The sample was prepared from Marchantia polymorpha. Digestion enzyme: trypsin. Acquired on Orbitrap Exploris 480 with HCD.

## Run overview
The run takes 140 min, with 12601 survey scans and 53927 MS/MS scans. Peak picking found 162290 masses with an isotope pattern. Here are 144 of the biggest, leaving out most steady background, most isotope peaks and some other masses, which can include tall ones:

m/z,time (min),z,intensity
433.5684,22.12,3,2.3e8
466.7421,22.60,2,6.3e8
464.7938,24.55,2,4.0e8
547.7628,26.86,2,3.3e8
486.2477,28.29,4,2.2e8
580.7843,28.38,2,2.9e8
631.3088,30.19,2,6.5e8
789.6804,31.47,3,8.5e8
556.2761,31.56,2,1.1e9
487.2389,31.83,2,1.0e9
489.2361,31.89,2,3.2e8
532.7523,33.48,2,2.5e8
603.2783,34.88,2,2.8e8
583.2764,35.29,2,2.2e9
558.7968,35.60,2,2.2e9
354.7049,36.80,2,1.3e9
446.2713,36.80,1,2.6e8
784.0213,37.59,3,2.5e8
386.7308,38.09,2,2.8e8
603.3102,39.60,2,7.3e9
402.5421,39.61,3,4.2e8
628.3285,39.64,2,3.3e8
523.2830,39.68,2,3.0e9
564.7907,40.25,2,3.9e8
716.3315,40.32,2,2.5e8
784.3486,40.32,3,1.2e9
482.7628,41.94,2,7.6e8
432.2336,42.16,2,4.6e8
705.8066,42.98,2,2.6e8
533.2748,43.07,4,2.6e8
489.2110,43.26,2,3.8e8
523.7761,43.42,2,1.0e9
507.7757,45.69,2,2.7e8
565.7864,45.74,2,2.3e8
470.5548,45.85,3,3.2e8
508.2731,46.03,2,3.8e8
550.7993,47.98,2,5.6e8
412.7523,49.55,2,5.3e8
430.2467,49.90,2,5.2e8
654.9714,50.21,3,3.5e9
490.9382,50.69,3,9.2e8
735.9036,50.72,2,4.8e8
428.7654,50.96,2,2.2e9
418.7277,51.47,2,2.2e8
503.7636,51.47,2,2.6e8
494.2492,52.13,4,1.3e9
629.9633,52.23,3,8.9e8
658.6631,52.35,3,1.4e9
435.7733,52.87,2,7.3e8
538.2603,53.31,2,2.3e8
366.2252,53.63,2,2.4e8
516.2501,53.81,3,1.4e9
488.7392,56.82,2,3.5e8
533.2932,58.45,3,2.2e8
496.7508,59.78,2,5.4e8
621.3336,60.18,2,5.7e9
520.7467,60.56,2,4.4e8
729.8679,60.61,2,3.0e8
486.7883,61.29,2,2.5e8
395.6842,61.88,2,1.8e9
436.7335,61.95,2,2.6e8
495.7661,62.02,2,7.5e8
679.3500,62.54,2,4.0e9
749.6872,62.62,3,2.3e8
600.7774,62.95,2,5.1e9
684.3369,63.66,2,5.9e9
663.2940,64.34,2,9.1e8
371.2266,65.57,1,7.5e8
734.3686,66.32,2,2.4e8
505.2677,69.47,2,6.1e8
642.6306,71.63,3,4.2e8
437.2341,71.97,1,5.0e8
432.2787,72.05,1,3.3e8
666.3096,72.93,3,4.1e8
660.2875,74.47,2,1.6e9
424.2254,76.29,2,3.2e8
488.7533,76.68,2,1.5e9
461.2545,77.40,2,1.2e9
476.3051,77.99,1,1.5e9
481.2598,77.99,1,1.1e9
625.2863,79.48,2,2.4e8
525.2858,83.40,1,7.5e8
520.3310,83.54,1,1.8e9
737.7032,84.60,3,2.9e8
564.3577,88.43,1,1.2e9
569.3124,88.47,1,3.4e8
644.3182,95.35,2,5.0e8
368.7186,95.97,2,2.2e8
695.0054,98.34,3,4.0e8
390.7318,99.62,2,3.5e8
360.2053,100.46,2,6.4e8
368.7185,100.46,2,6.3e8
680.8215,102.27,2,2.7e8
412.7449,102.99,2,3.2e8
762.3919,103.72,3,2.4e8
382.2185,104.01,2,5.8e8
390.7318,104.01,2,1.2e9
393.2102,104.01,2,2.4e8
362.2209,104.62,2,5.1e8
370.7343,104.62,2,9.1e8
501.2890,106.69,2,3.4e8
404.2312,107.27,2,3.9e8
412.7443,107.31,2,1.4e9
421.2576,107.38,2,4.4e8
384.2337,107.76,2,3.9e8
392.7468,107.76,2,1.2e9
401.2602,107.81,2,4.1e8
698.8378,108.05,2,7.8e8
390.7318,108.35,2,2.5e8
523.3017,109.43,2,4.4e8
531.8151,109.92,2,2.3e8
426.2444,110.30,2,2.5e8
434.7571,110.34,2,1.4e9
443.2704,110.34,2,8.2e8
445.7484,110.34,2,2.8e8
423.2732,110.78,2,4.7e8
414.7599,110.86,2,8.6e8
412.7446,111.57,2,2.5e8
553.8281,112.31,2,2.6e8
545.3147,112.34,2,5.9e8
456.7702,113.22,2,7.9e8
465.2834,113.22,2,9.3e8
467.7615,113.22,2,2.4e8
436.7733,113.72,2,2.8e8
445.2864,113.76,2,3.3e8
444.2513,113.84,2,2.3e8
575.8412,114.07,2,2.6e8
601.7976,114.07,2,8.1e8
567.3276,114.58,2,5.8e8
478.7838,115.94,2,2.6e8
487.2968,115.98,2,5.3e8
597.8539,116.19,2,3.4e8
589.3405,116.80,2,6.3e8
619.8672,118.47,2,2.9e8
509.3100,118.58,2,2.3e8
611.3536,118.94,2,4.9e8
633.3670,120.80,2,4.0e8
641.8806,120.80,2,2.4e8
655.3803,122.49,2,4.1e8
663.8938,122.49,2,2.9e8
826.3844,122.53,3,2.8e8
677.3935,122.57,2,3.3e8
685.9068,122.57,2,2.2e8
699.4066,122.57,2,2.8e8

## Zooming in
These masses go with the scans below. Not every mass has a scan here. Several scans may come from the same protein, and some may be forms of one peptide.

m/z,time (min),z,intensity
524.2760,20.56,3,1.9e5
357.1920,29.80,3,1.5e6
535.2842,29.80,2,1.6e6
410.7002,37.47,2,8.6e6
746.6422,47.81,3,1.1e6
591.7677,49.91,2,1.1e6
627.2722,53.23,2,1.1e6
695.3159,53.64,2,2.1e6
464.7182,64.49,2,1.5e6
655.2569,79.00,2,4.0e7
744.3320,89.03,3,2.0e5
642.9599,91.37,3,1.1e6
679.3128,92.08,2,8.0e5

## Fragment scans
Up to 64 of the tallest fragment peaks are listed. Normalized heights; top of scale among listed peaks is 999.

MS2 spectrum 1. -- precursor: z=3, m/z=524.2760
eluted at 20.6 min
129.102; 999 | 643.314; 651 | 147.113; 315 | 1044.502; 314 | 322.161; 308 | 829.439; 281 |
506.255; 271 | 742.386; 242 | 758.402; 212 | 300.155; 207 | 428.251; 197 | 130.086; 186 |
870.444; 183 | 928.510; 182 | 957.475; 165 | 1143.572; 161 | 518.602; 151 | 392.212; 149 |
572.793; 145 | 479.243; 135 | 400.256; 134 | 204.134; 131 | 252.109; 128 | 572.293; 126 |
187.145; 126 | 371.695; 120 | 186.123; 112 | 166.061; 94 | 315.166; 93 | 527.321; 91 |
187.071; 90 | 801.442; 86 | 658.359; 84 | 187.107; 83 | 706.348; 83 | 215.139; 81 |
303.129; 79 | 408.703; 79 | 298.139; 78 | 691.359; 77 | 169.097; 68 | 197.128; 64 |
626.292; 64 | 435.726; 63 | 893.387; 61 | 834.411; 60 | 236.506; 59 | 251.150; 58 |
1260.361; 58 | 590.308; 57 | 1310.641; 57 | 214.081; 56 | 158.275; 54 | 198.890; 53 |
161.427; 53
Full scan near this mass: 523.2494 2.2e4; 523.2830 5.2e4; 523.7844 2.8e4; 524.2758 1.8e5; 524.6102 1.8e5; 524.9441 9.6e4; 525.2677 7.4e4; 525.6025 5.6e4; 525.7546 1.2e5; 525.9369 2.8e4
Plausible peptides:
* KGEIVSSGAVHNSTGK - secure
From: Cation-transporting P-type ATPase C-terminal domain-containing protein (MARPO_0082s0070, A0A2R6WK62)
Assigned peaks:
m/z 129.102: y1-18
m/z 643.314: y6
m/z 147.113: y1
m/z 1044.502: y11
m/z 322.161: y6^2+
m/z 829.439: b9
m/z 506.255: y5
m/z 742.386: y7
m/z 758.402: b8
m/z 300.155: internal GEI
m/z 428.251: b4
m/z 130.086: y1-17
m/z 870.444: y9
m/z 928.510: b10
m/z 957.475: y10
m/z 1143.572: y12
m/z 518.602: prec-17^3+
m/z 392.212: y4
m/z 572.793: y12^2+ isotope
m/z 479.243: y10^2+
m/z 400.256: a4
m/z 204.134: y2
m/z 252.109: internal HN
m/z 572.293: y12^2+
m/z 371.695: y7^2+
m/z 186.123: b2
m/z 315.166: b3
m/z 527.321: b5
m/z 187.071: internal GE
m/z 801.442: a9
m/z 187.107: y2-17
m/z 303.129: internal NST
m/z 298.139: b3-17
m/z 169.097: b2-17
m/z 626.292: y6-17
m/z 435.726: y9^2+
m/z 590.308: b12^2+

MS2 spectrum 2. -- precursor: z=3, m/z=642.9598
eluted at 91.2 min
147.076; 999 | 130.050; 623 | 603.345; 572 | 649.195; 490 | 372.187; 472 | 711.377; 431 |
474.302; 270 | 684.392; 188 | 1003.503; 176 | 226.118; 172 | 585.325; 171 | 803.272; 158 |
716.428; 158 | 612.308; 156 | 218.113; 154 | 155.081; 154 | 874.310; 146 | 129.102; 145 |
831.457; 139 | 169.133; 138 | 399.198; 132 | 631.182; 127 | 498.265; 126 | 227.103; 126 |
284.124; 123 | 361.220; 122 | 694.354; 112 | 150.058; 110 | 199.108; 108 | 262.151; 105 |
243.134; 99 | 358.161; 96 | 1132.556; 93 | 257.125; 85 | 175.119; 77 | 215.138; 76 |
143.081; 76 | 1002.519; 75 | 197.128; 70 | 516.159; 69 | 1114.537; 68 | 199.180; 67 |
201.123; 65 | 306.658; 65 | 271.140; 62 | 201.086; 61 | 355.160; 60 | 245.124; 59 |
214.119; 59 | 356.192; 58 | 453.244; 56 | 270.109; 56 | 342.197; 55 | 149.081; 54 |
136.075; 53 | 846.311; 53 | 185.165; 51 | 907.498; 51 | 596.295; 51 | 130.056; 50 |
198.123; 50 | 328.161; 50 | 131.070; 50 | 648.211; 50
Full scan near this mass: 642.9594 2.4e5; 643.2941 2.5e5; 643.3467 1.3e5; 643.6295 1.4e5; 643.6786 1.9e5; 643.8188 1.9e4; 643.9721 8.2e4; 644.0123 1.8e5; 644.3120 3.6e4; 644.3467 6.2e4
Plausible peptides:
* AAQQVNVPVPEGC[+45.9877]TDPGAQ - secure
From: Ribulose bisphosphate carboxylase/oxygenase activase, chloroplastic (AXG93_3242s1460, A0A176WIP6)
Assigned peaks:
m/z 147.076: y1
m/z 130.050: y1-17
m/z 649.195: internal PEGC[+45.9877]TD
m/z 372.187: y4
m/z 711.377: b7
m/z 226.118: internal PGA
m/z 612.308: b6
m/z 218.113: y2
m/z 399.198: b4
m/z 498.265: b5
m/z 284.124: internal PEG
m/z 694.354: b7-17
m/z 257.125: y3-18
m/z 143.081: b2
m/z 271.140: b3
m/z 201.086: y2-17
m/z 355.160: y4-17
m/z 356.192: internal QQV
m/z 270.109: internal DPG
m/z 907.498: b9
m/z 328.161: internal AQQ

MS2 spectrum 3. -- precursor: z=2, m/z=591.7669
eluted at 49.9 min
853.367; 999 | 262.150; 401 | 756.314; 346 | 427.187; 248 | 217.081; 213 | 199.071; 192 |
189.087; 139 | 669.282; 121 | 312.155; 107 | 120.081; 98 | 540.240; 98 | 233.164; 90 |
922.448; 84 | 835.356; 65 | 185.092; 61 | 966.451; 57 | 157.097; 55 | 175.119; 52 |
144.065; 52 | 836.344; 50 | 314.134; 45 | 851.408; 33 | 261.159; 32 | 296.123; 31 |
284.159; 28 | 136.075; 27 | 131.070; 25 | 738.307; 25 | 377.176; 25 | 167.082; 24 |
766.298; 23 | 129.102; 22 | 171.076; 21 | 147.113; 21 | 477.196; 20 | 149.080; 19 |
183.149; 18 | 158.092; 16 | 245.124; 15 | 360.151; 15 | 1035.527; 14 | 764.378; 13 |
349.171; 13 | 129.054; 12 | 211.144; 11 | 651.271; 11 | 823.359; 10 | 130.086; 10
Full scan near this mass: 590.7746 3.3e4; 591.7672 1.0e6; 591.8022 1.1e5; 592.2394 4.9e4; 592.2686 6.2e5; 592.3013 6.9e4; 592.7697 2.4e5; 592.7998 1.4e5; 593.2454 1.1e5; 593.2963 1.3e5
Plausible peptides:
* DTLPSEYDSR - secure
From: AAA+ ATPase domain-containing protein (AXG93_862s1010, A0A176WJA4)
Assigned peaks:
m/z 853.367: y7
m/z 262.150: y2
m/z 756.314: y6
m/z 427.187: y7^2+
m/z 217.081: b2
m/z 199.071: b2-18
m/z 189.087: a2
m/z 669.282: y5
m/z 312.155: b3-18
m/z 540.240: y4
m/z 835.356: y7-18
m/z 185.092: internal PS
m/z 966.451: y8
m/z 157.097: internal PS-28
m/z 175.119: y1
m/z 836.344: y7-17
m/z 314.134: internal PSE
m/z 296.123: internal PSE-18
m/z 136.075: imm(Y)
m/z 738.307: y6-18
m/z 377.176: y3
m/z 167.082: internal PS-18
m/z 477.196: internal PSEY
m/z 183.149: internal LP-28
m/z 158.092: y1-17
m/z 245.124: y2-17
m/z 360.151: y3-17
m/z 211.144: internal LP
m/z 651.271: y5-18

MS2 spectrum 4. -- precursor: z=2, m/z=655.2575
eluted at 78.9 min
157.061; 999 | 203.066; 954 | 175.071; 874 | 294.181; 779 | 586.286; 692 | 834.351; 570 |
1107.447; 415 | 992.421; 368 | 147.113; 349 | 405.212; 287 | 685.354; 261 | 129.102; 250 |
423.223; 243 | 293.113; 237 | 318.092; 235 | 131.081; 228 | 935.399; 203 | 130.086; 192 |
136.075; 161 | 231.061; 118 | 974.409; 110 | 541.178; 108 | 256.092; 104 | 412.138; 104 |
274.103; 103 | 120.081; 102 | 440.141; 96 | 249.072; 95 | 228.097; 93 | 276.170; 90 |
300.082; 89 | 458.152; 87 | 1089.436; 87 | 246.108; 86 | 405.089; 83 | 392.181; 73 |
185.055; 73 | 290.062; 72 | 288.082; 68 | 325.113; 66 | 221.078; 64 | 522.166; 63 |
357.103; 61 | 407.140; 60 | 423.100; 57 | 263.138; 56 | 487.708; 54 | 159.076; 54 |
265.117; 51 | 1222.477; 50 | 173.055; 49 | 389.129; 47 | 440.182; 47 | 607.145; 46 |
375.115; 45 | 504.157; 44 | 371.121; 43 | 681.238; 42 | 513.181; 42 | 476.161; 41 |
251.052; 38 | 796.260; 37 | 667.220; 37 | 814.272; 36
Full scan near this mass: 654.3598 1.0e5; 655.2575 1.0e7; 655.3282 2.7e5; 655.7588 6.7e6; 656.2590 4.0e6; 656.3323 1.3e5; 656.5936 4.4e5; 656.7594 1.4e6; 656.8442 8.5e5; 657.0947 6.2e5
Plausible peptides:
* SDDGTC[+45.9877]VYEFK - secure
From: Ribulose bisphosphate carboxylase/oxygenase activase, chloroplastic (AXG93_3242s1460, A0A176WIP6)
Assigned peaks:
m/z 203.066: b2
m/z 175.071: a2
m/z 294.181: y2
m/z 586.286: y4
m/z 834.351: y6
m/z 1107.447: y9
m/z 992.421: y8
m/z 147.113: y1
m/z 405.212: y3-18
m/z 685.354: y5
m/z 129.102: y1-18
m/z 423.223: y3
m/z 293.113: internal YE
m/z 318.092: b3
m/z 131.081: internal GT-28
m/z 935.399: y7
m/z 130.086: y1-17
m/z 136.075: imm(Y)
m/z 231.061: internal DD
m/z 974.409: y8-18
m/z 541.178: internal C[+45.9877]VYE
m/z 256.092: internal DGT-18
m/z 412.138: internal C[+45.9877]VY
m/z 274.103: internal DGT
m/z 120.081: imm(F)
m/z 249.072: internal C[+45.9877]V
m/z 276.170: y2-18
m/z 300.082: b3-18
m/z 458.152: b5-18
m/z 1089.436: y9-18
m/z 392.181: internal VYE
m/z 185.055: b2-18
m/z 288.082: internal DDG
m/z 221.078: internal C[+45.9877]V-28
m/z 357.103: b4-18
m/z 407.140: internal GTC[+45.9877]V
m/z 423.100: internal DGTC[+45.9877]
m/z 263.138: internal VY
m/z 487.708: y8-18^2+
m/z 159.076: internal GT
m/z 265.117: internal YE-28
m/z 1222.477: y10
m/z 173.055: internal DG
m/z 389.129: internal DDGT
m/z 440.182: internal YEF
m/z 607.145: b6-18
m/z 375.115: b4
m/z 513.181: internal TC[+45.9877]VY
m/z 476.161: b5
m/z 251.052: internal TC[+45.9877]

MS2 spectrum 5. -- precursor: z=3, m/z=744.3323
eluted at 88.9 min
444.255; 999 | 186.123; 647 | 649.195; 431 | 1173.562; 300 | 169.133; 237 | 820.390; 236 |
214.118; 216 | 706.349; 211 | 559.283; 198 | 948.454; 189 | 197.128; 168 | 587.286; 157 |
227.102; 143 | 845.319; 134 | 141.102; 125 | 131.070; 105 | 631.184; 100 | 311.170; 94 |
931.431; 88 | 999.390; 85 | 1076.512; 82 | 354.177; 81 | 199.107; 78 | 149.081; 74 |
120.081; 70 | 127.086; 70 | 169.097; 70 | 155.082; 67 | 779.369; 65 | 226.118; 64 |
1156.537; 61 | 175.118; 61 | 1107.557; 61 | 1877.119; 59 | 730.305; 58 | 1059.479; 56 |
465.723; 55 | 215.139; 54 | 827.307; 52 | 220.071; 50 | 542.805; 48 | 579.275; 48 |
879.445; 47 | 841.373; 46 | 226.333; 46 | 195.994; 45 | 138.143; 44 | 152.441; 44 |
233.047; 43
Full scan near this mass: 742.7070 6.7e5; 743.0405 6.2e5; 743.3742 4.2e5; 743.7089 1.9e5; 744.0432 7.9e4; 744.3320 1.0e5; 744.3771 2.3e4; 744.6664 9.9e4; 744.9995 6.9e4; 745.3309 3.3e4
Plausible peptides:
* NVPVPEGC[+45.9877]TDPGAQNFDPTAR - secure
From: Ribulose bisphosphate carboxylase/oxygenase activase, chloroplastic (AXG93_3242s1460, A0A176WIP6)
Assigned peaks:
m/z 444.255: y4
m/z 186.123: a2
m/z 649.195: internal PEGC[+45.9877]TD
m/z 1173.562: y11
m/z 169.133: internal VP-28
m/z 820.390: y7
m/z 214.118: b2
m/z 706.349: y6
m/z 559.283: y5
m/z 948.454: y8
m/z 197.128: internal VP
m/z 587.286: y11^2+
m/z 227.102: internal PE
m/z 311.170: b3
m/z 931.431: y8-17
m/z 1076.512: y10
m/z 354.177: internal PGAQ
m/z 199.107: internal PT
m/z 120.081: imm(F)
m/z 127.086: internal PG-28
m/z 155.082: internal PG
m/z 226.118: internal PGA
m/z 1156.537: y11-17
m/z 175.118: y1
m/z 1059.479: y10-17
m/z 465.723: y8-18^2+

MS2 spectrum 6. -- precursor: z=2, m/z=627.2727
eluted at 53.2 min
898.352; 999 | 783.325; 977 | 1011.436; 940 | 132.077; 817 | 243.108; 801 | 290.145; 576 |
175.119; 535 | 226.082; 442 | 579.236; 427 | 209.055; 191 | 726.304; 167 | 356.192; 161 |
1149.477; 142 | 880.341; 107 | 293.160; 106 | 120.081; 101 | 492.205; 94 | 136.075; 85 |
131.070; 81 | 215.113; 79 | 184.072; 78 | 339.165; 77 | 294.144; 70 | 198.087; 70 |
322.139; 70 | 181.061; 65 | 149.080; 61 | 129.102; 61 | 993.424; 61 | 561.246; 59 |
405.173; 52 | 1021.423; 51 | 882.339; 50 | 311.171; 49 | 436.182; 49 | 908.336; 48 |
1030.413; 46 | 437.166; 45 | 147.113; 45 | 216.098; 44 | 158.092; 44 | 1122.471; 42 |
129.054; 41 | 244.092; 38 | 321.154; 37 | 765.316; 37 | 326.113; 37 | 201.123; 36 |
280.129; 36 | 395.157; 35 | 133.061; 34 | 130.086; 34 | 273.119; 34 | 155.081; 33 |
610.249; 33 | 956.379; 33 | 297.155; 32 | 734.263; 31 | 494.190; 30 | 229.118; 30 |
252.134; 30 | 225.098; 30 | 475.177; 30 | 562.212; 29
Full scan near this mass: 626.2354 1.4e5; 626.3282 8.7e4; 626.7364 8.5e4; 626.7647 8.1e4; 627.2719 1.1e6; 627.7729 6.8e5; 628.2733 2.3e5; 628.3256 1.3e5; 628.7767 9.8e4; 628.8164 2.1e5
Plausible peptides:
* NQLDGFSSDDR - secure
From: AAA+ ATPase domain-containing protein (AXG93_862s1010, A0A176WJA4)
Assigned peaks:
m/z 898.352: y8
m/z 783.325: y7
m/z 1011.436: y9
m/z 243.108: b2
m/z 290.145: y2
m/z 175.119: y1
m/z 226.082: b2-17
m/z 579.236: y5
m/z 726.304: y6
m/z 356.192: b3
m/z 880.341: y8-18
m/z 120.081: imm(F)
m/z 492.205: y4
m/z 215.113: a2
m/z 339.165: b3-17
m/z 322.139: internal FSS
m/z 993.424: y9-18
m/z 561.246: y10-18^2+
m/z 405.173: y3
m/z 437.166: internal FSSD
m/z 158.092: y1-17
m/z 1122.471: y10-17
m/z 765.316: y7-18
m/z 201.123: internal LD-28
m/z 273.119: y2-17
m/z 229.118: internal LD
m/z 225.098: b2-18
m/z 475.177: y4-17
m/z 562.212: y5-17

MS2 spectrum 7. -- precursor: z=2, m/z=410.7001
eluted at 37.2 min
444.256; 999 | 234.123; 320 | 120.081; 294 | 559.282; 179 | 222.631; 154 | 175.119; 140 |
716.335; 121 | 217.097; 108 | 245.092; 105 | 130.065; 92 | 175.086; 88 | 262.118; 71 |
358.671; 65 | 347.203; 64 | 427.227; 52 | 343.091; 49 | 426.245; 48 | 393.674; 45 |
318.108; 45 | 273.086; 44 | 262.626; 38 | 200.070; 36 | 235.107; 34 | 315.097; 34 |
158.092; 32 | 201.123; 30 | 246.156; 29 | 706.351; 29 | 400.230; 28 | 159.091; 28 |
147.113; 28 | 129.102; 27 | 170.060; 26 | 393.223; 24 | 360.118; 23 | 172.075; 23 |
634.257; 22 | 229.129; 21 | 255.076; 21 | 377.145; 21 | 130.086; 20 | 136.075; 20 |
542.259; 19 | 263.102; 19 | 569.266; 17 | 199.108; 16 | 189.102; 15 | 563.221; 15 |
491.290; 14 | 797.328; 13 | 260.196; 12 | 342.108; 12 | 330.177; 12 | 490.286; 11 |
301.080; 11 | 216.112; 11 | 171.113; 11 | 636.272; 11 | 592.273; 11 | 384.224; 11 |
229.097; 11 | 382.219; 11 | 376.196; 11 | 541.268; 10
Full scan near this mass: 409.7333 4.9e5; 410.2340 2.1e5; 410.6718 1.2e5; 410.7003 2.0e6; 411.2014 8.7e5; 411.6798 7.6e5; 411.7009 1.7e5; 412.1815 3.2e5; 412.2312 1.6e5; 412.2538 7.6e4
Relative to scan 5, this peptide measures about 1410.59 Da lighter. Shared peaks include scan 5's y1, y4, y5 and y6.
Plausible peptides:
* NFDPTAR - secure
From: Ribulose bisphosphate carboxylase/oxygenase activase, chloroplastic (AXG93_3242s1460, A0A176WIP6)
Assigned peaks:
m/z 444.256: y4
m/z 234.123: a2
m/z 120.081: imm(F)
m/z 559.282: y5
m/z 222.631: y4^2+
m/z 175.119: y1
m/z 245.092: b2-17
m/z 262.118: b2
m/z 347.203: y3
m/z 427.227: y4-17
m/z 426.245: y4-18
m/z 235.107: internal FD-28
m/z 158.092: y1-17
m/z 246.156: y2
m/z 706.351: y6
m/z 360.118: b3-17
m/z 229.129: y2-17
m/z 377.145: b3
m/z 542.259: y5-17
m/z 263.102: internal FD
m/z 199.108: internal PT
m/z 330.177: y3-17
m/z 171.113: internal PT-28
m/z 541.268: y5-18

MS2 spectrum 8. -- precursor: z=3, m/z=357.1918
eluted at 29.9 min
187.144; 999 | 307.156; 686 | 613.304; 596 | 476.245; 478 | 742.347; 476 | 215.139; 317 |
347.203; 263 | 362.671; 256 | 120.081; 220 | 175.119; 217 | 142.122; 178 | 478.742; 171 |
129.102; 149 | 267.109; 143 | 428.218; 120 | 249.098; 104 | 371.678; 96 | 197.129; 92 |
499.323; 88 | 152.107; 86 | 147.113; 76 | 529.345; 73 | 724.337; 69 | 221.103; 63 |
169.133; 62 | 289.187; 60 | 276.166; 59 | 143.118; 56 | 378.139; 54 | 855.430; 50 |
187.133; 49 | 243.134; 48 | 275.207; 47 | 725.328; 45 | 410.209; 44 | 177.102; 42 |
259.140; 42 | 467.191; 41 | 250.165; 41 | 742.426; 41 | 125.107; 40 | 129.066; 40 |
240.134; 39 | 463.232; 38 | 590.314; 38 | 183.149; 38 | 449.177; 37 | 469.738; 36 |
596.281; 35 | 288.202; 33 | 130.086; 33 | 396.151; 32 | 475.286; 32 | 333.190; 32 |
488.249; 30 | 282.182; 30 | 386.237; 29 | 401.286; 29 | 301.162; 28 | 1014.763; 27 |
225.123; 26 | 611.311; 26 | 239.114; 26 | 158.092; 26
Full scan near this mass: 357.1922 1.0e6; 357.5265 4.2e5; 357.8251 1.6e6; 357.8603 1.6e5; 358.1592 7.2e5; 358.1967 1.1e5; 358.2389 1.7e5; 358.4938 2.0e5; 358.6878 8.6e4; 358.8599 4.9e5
Plausible peptides:
* LTLEHEATR - secure
From: AAA+ ATPase domain-containing protein (AXG93_862s1010, A0A176WJA4)
Assigned peaks:
m/z 187.144: a2
m/z 307.156: y5^2+
m/z 613.304: y5
m/z 476.245: y4
m/z 742.347: y6
m/z 215.139: b2
m/z 347.203: y3
m/z 362.671: y6-18^2+
m/z 175.119: y1
m/z 478.742: y8^2+
m/z 267.109: internal EH
m/z 428.218: y7^2+
m/z 249.098: internal EH-18
m/z 371.678: y6^2+
m/z 197.129: b2-18
m/z 724.337: y6-18
m/z 276.166: y2
m/z 378.139: internal EHE-18
m/z 855.430: y7
m/z 243.134: internal LE
m/z 259.140: y2-17
m/z 467.191: internal EHEA
m/z 469.738: y8-18^2+
m/z 596.281: y5-17
m/z 396.151: internal EHE
m/z 225.123: internal LE-18
m/z 239.114: internal EH-28
m/z 158.092: y1-17

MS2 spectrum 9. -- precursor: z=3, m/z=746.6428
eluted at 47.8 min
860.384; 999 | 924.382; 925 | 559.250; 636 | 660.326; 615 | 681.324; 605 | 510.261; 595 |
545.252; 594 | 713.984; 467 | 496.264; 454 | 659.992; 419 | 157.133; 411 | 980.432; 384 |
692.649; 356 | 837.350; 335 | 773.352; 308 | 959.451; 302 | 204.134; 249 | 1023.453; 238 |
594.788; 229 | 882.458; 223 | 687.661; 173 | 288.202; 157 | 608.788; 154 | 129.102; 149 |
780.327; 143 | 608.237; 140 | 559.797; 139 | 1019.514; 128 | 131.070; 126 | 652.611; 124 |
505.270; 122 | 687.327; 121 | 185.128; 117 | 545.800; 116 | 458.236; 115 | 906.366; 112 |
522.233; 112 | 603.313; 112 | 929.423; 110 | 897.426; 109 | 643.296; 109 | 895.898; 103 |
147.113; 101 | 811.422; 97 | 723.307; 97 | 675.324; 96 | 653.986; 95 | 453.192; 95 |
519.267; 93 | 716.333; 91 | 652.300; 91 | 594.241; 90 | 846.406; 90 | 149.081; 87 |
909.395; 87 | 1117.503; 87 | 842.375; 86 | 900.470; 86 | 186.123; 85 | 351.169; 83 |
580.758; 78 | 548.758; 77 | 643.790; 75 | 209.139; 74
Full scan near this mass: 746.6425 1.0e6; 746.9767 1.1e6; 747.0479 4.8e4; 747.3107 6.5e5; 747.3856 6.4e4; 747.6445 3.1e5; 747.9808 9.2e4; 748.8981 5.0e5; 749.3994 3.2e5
Plausible peptides: unassigned

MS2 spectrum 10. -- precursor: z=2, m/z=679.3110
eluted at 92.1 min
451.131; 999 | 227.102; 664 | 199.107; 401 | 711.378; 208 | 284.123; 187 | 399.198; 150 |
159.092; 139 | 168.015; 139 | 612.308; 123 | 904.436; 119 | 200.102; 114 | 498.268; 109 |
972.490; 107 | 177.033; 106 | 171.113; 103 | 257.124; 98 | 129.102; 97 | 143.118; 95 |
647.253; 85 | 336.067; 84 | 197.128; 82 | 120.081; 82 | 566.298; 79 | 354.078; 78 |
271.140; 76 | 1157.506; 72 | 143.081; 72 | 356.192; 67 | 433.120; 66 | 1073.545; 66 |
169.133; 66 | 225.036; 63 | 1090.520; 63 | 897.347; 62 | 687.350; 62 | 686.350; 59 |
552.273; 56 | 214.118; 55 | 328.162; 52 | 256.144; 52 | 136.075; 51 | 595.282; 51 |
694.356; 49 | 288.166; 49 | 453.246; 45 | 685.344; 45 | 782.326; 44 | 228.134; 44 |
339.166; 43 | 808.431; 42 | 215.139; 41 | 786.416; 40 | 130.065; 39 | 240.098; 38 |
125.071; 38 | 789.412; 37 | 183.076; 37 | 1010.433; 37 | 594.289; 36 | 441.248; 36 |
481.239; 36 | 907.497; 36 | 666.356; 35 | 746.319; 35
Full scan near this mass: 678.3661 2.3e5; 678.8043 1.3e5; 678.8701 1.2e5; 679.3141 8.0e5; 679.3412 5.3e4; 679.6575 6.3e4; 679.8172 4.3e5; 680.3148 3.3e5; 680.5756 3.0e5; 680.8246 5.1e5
Relative to scan 2, this peptide measures about 569.25 Da lighter. Recurring here: that scan's b2, b3, b4, b5, b6, b7 and b9.
Plausible peptides:
* AAQQVNVPVPEGC[+45.9877] - secure
From: Ribulose bisphosphate carboxylase/oxygenase activase, chloroplastic (AXG93_3242s1460, A0A176WIP6)
Assigned peaks:
m/z 451.131: y4
m/z 711.378: b7
m/z 284.123: internal PEG
m/z 399.198: b4
m/z 168.015: y1
m/z 612.308: b6
m/z 498.268: b5
m/z 647.253: y6
m/z 336.067: y3-18
m/z 354.078: y3
m/z 271.140: b3
m/z 143.081: b2
m/z 356.192: internal QQV
m/z 433.120: y4-18
m/z 225.036: y2
m/z 328.162: internal AQQ
m/z 595.282: b6-17
m/z 694.356: b7-17
m/z 808.431: b8
m/z 125.071: b2-18
m/z 441.248: internal QVNV
m/z 481.239: b5-17
m/z 907.497: b9
m/z 746.319: y7

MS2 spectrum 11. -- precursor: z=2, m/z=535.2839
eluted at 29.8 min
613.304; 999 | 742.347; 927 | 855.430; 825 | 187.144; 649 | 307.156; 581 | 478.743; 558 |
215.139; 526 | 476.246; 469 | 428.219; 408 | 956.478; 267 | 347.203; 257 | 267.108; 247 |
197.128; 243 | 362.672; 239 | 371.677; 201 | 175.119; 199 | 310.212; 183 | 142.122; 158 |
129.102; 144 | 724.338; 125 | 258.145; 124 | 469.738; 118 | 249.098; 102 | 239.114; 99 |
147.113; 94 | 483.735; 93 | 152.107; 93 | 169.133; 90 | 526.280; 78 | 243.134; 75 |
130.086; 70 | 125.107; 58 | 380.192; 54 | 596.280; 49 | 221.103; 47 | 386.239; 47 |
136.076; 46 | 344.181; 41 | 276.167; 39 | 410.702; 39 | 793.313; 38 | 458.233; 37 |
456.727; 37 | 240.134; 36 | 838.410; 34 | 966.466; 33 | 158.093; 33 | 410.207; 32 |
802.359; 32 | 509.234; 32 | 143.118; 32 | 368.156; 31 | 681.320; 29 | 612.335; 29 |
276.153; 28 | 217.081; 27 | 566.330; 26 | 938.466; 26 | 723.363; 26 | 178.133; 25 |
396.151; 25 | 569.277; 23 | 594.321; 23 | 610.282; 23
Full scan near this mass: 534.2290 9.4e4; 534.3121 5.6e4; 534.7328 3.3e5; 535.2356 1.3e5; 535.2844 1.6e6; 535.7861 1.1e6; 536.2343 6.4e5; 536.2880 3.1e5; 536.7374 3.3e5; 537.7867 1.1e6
Same neutral mass as scan 8, in a different charge state and at about the same time. Recurring here: that scan's y4, y5, y5^2+, y6, y6^2+, y7, y7^2+ and y8^2+.
Plausible peptides:
* LTLEHEATR - secure
From: AAA+ ATPase domain-containing protein (AXG93_862s1010, A0A176WJA4)
Assigned peaks:
m/z 613.304: y5
m/z 742.347: y6
m/z 855.430: y7
m/z 187.144: a2
m/z 307.156: y5^2+
m/z 478.743: y8^2+
m/z 215.139: b2
m/z 476.246: y4
m/z 428.219: y7^2+
m/z 956.478: y8
m/z 347.203: y3
m/z 267.108: internal EH
m/z 197.128: b2-18
m/z 362.672: y6-18^2+
m/z 371.677: y6^2+
m/z 175.119: y1
m/z 310.212: b3-18
m/z 724.338: y6-18
m/z 469.738: y8-18^2+
m/z 249.098: internal EH-18
m/z 239.114: internal EH-28
m/z 526.280: prec-18^2+
m/z 243.134: internal LE
m/z 380.192: internal LEH
m/z 596.280: y5-17
m/z 344.181: internal TLE
m/z 276.167: y2
m/z 458.233: y4-18
m/z 838.410: y7-17
m/z 158.093: y1-17
m/z 509.234: internal LEHE
m/z 566.330: a5
m/z 938.466: y8-18
m/z 723.363: b6
m/z 396.151: internal EHE
m/z 594.321: b5

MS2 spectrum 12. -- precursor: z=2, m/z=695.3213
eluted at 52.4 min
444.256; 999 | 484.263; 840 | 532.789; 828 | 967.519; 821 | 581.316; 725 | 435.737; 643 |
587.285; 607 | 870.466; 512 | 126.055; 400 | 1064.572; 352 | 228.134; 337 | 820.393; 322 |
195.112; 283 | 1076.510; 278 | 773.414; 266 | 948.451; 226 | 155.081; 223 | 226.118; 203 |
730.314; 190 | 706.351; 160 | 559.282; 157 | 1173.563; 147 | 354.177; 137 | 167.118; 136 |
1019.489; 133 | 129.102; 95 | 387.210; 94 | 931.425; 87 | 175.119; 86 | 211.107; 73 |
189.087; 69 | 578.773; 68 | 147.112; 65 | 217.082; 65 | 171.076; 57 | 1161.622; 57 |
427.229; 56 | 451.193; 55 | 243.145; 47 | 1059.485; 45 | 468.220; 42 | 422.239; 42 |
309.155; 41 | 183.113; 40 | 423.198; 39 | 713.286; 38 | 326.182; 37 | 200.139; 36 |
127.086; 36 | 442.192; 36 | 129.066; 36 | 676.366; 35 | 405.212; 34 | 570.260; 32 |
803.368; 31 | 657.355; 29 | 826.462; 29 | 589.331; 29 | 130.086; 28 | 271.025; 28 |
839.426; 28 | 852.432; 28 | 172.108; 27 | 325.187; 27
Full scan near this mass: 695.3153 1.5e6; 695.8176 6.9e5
Against scan 7, the neutral mass is about 569.24 Da heavier. Shared peaks include that scan's y1, y4, y5 and y6.
Plausible peptides:
* TDPGAQNFDPTAR - secure
From: Ribulose bisphosphate carboxylase/oxygenase activase, chloroplastic (AXG93_3242s1460, A0A176WIP6)
Assigned peaks:
m/z 444.256: y4
m/z 587.285: y11^2+
m/z 820.393: y7
m/z 1076.510: y10
m/z 948.451: y8
m/z 226.118: internal PGA
m/z 706.351: y6
m/z 559.282: y5
m/z 1173.563: y11
m/z 354.177: internal PGAQ
m/z 1019.489: y9
m/z 931.425: y8-17
m/z 175.119: y1
m/z 189.087: a2
m/z 578.773: y11-17^2+
m/z 217.082: b2
m/z 427.229: y4-17
m/z 1059.485: y10-17
m/z 468.220: internal PGAQN
m/z 442.192: b5
m/z 803.368: y7-17

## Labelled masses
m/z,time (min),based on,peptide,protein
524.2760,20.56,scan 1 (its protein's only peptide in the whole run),KGEIVSSGAVHNSTGK,Cation-transporting P-type ATPase C-terminal domain-containing protein (A0A2R6WK62) (rests on one peptide)
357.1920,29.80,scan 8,LTLEHEATR,AAA+ ATPase domain-containing protein (A0A176WJA4)
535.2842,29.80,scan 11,LTLEHEATR,AAA+ ATPase domain-containing protein (A0A176WJA4)
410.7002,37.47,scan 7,NFDPTAR,"Ribulose bisphosphate carboxylase/oxygenase activase, chloroplastic (A0A176WIP6)"
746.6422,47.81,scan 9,unlabelled,-
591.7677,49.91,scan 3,DTLPSEYDSR,AAA+ ATPase domain-containing protein (A0A176WJA4)
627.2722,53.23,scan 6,NQLDGFSSDDR,AAA+ ATPase domain-containing protein (A0A176WJA4)
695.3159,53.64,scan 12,TDPGAQNFDPTAR,"Ribulose bisphosphate carboxylase/oxygenase activase, chloroplastic (A0A176WIP6)"
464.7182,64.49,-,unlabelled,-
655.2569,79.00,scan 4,SDDGTC[+45.9877]VYEFK,"Ribulose bisphosphate carboxylase/oxygenase activase, chloroplastic (A0A176WIP6)"
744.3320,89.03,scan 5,NVPVPEGC[+45.9877]TDPGAQNFDPTAR,"Ribulose bisphosphate carboxylase/oxygenase activase, chloroplastic (A0A176WIP6)"
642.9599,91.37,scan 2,AAQQVNVPVPEGC[+45.9877]TDPGAQ,"Ribulose bisphosphate carboxylase/oxygenase activase, chloroplastic (A0A176WIP6)"
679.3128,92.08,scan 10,AAQQVNVPVPEGC[+45.9877],"Ribulose bisphosphate carboxylase/oxygenase activase, chloroplastic (A0A176WIP6)"

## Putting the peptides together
- Scans 2, 4, 5, 7, 10 and 12: 6 peptides of Ribulose bisphosphate carboxylase/oxygenase activase, chloroplastic (AXG93_3242s1460, A0A176WIP6). These scans cover residues 441-477 of its 479 residues.
- Scans 3, 6, 8 and 11: 3 peptides of AAA+ ATPase domain-containing protein (AXG93_862s1010, A0A176WJA4). These scans cover residues 46-54, 147-156 and 300-310 of its 424 residues.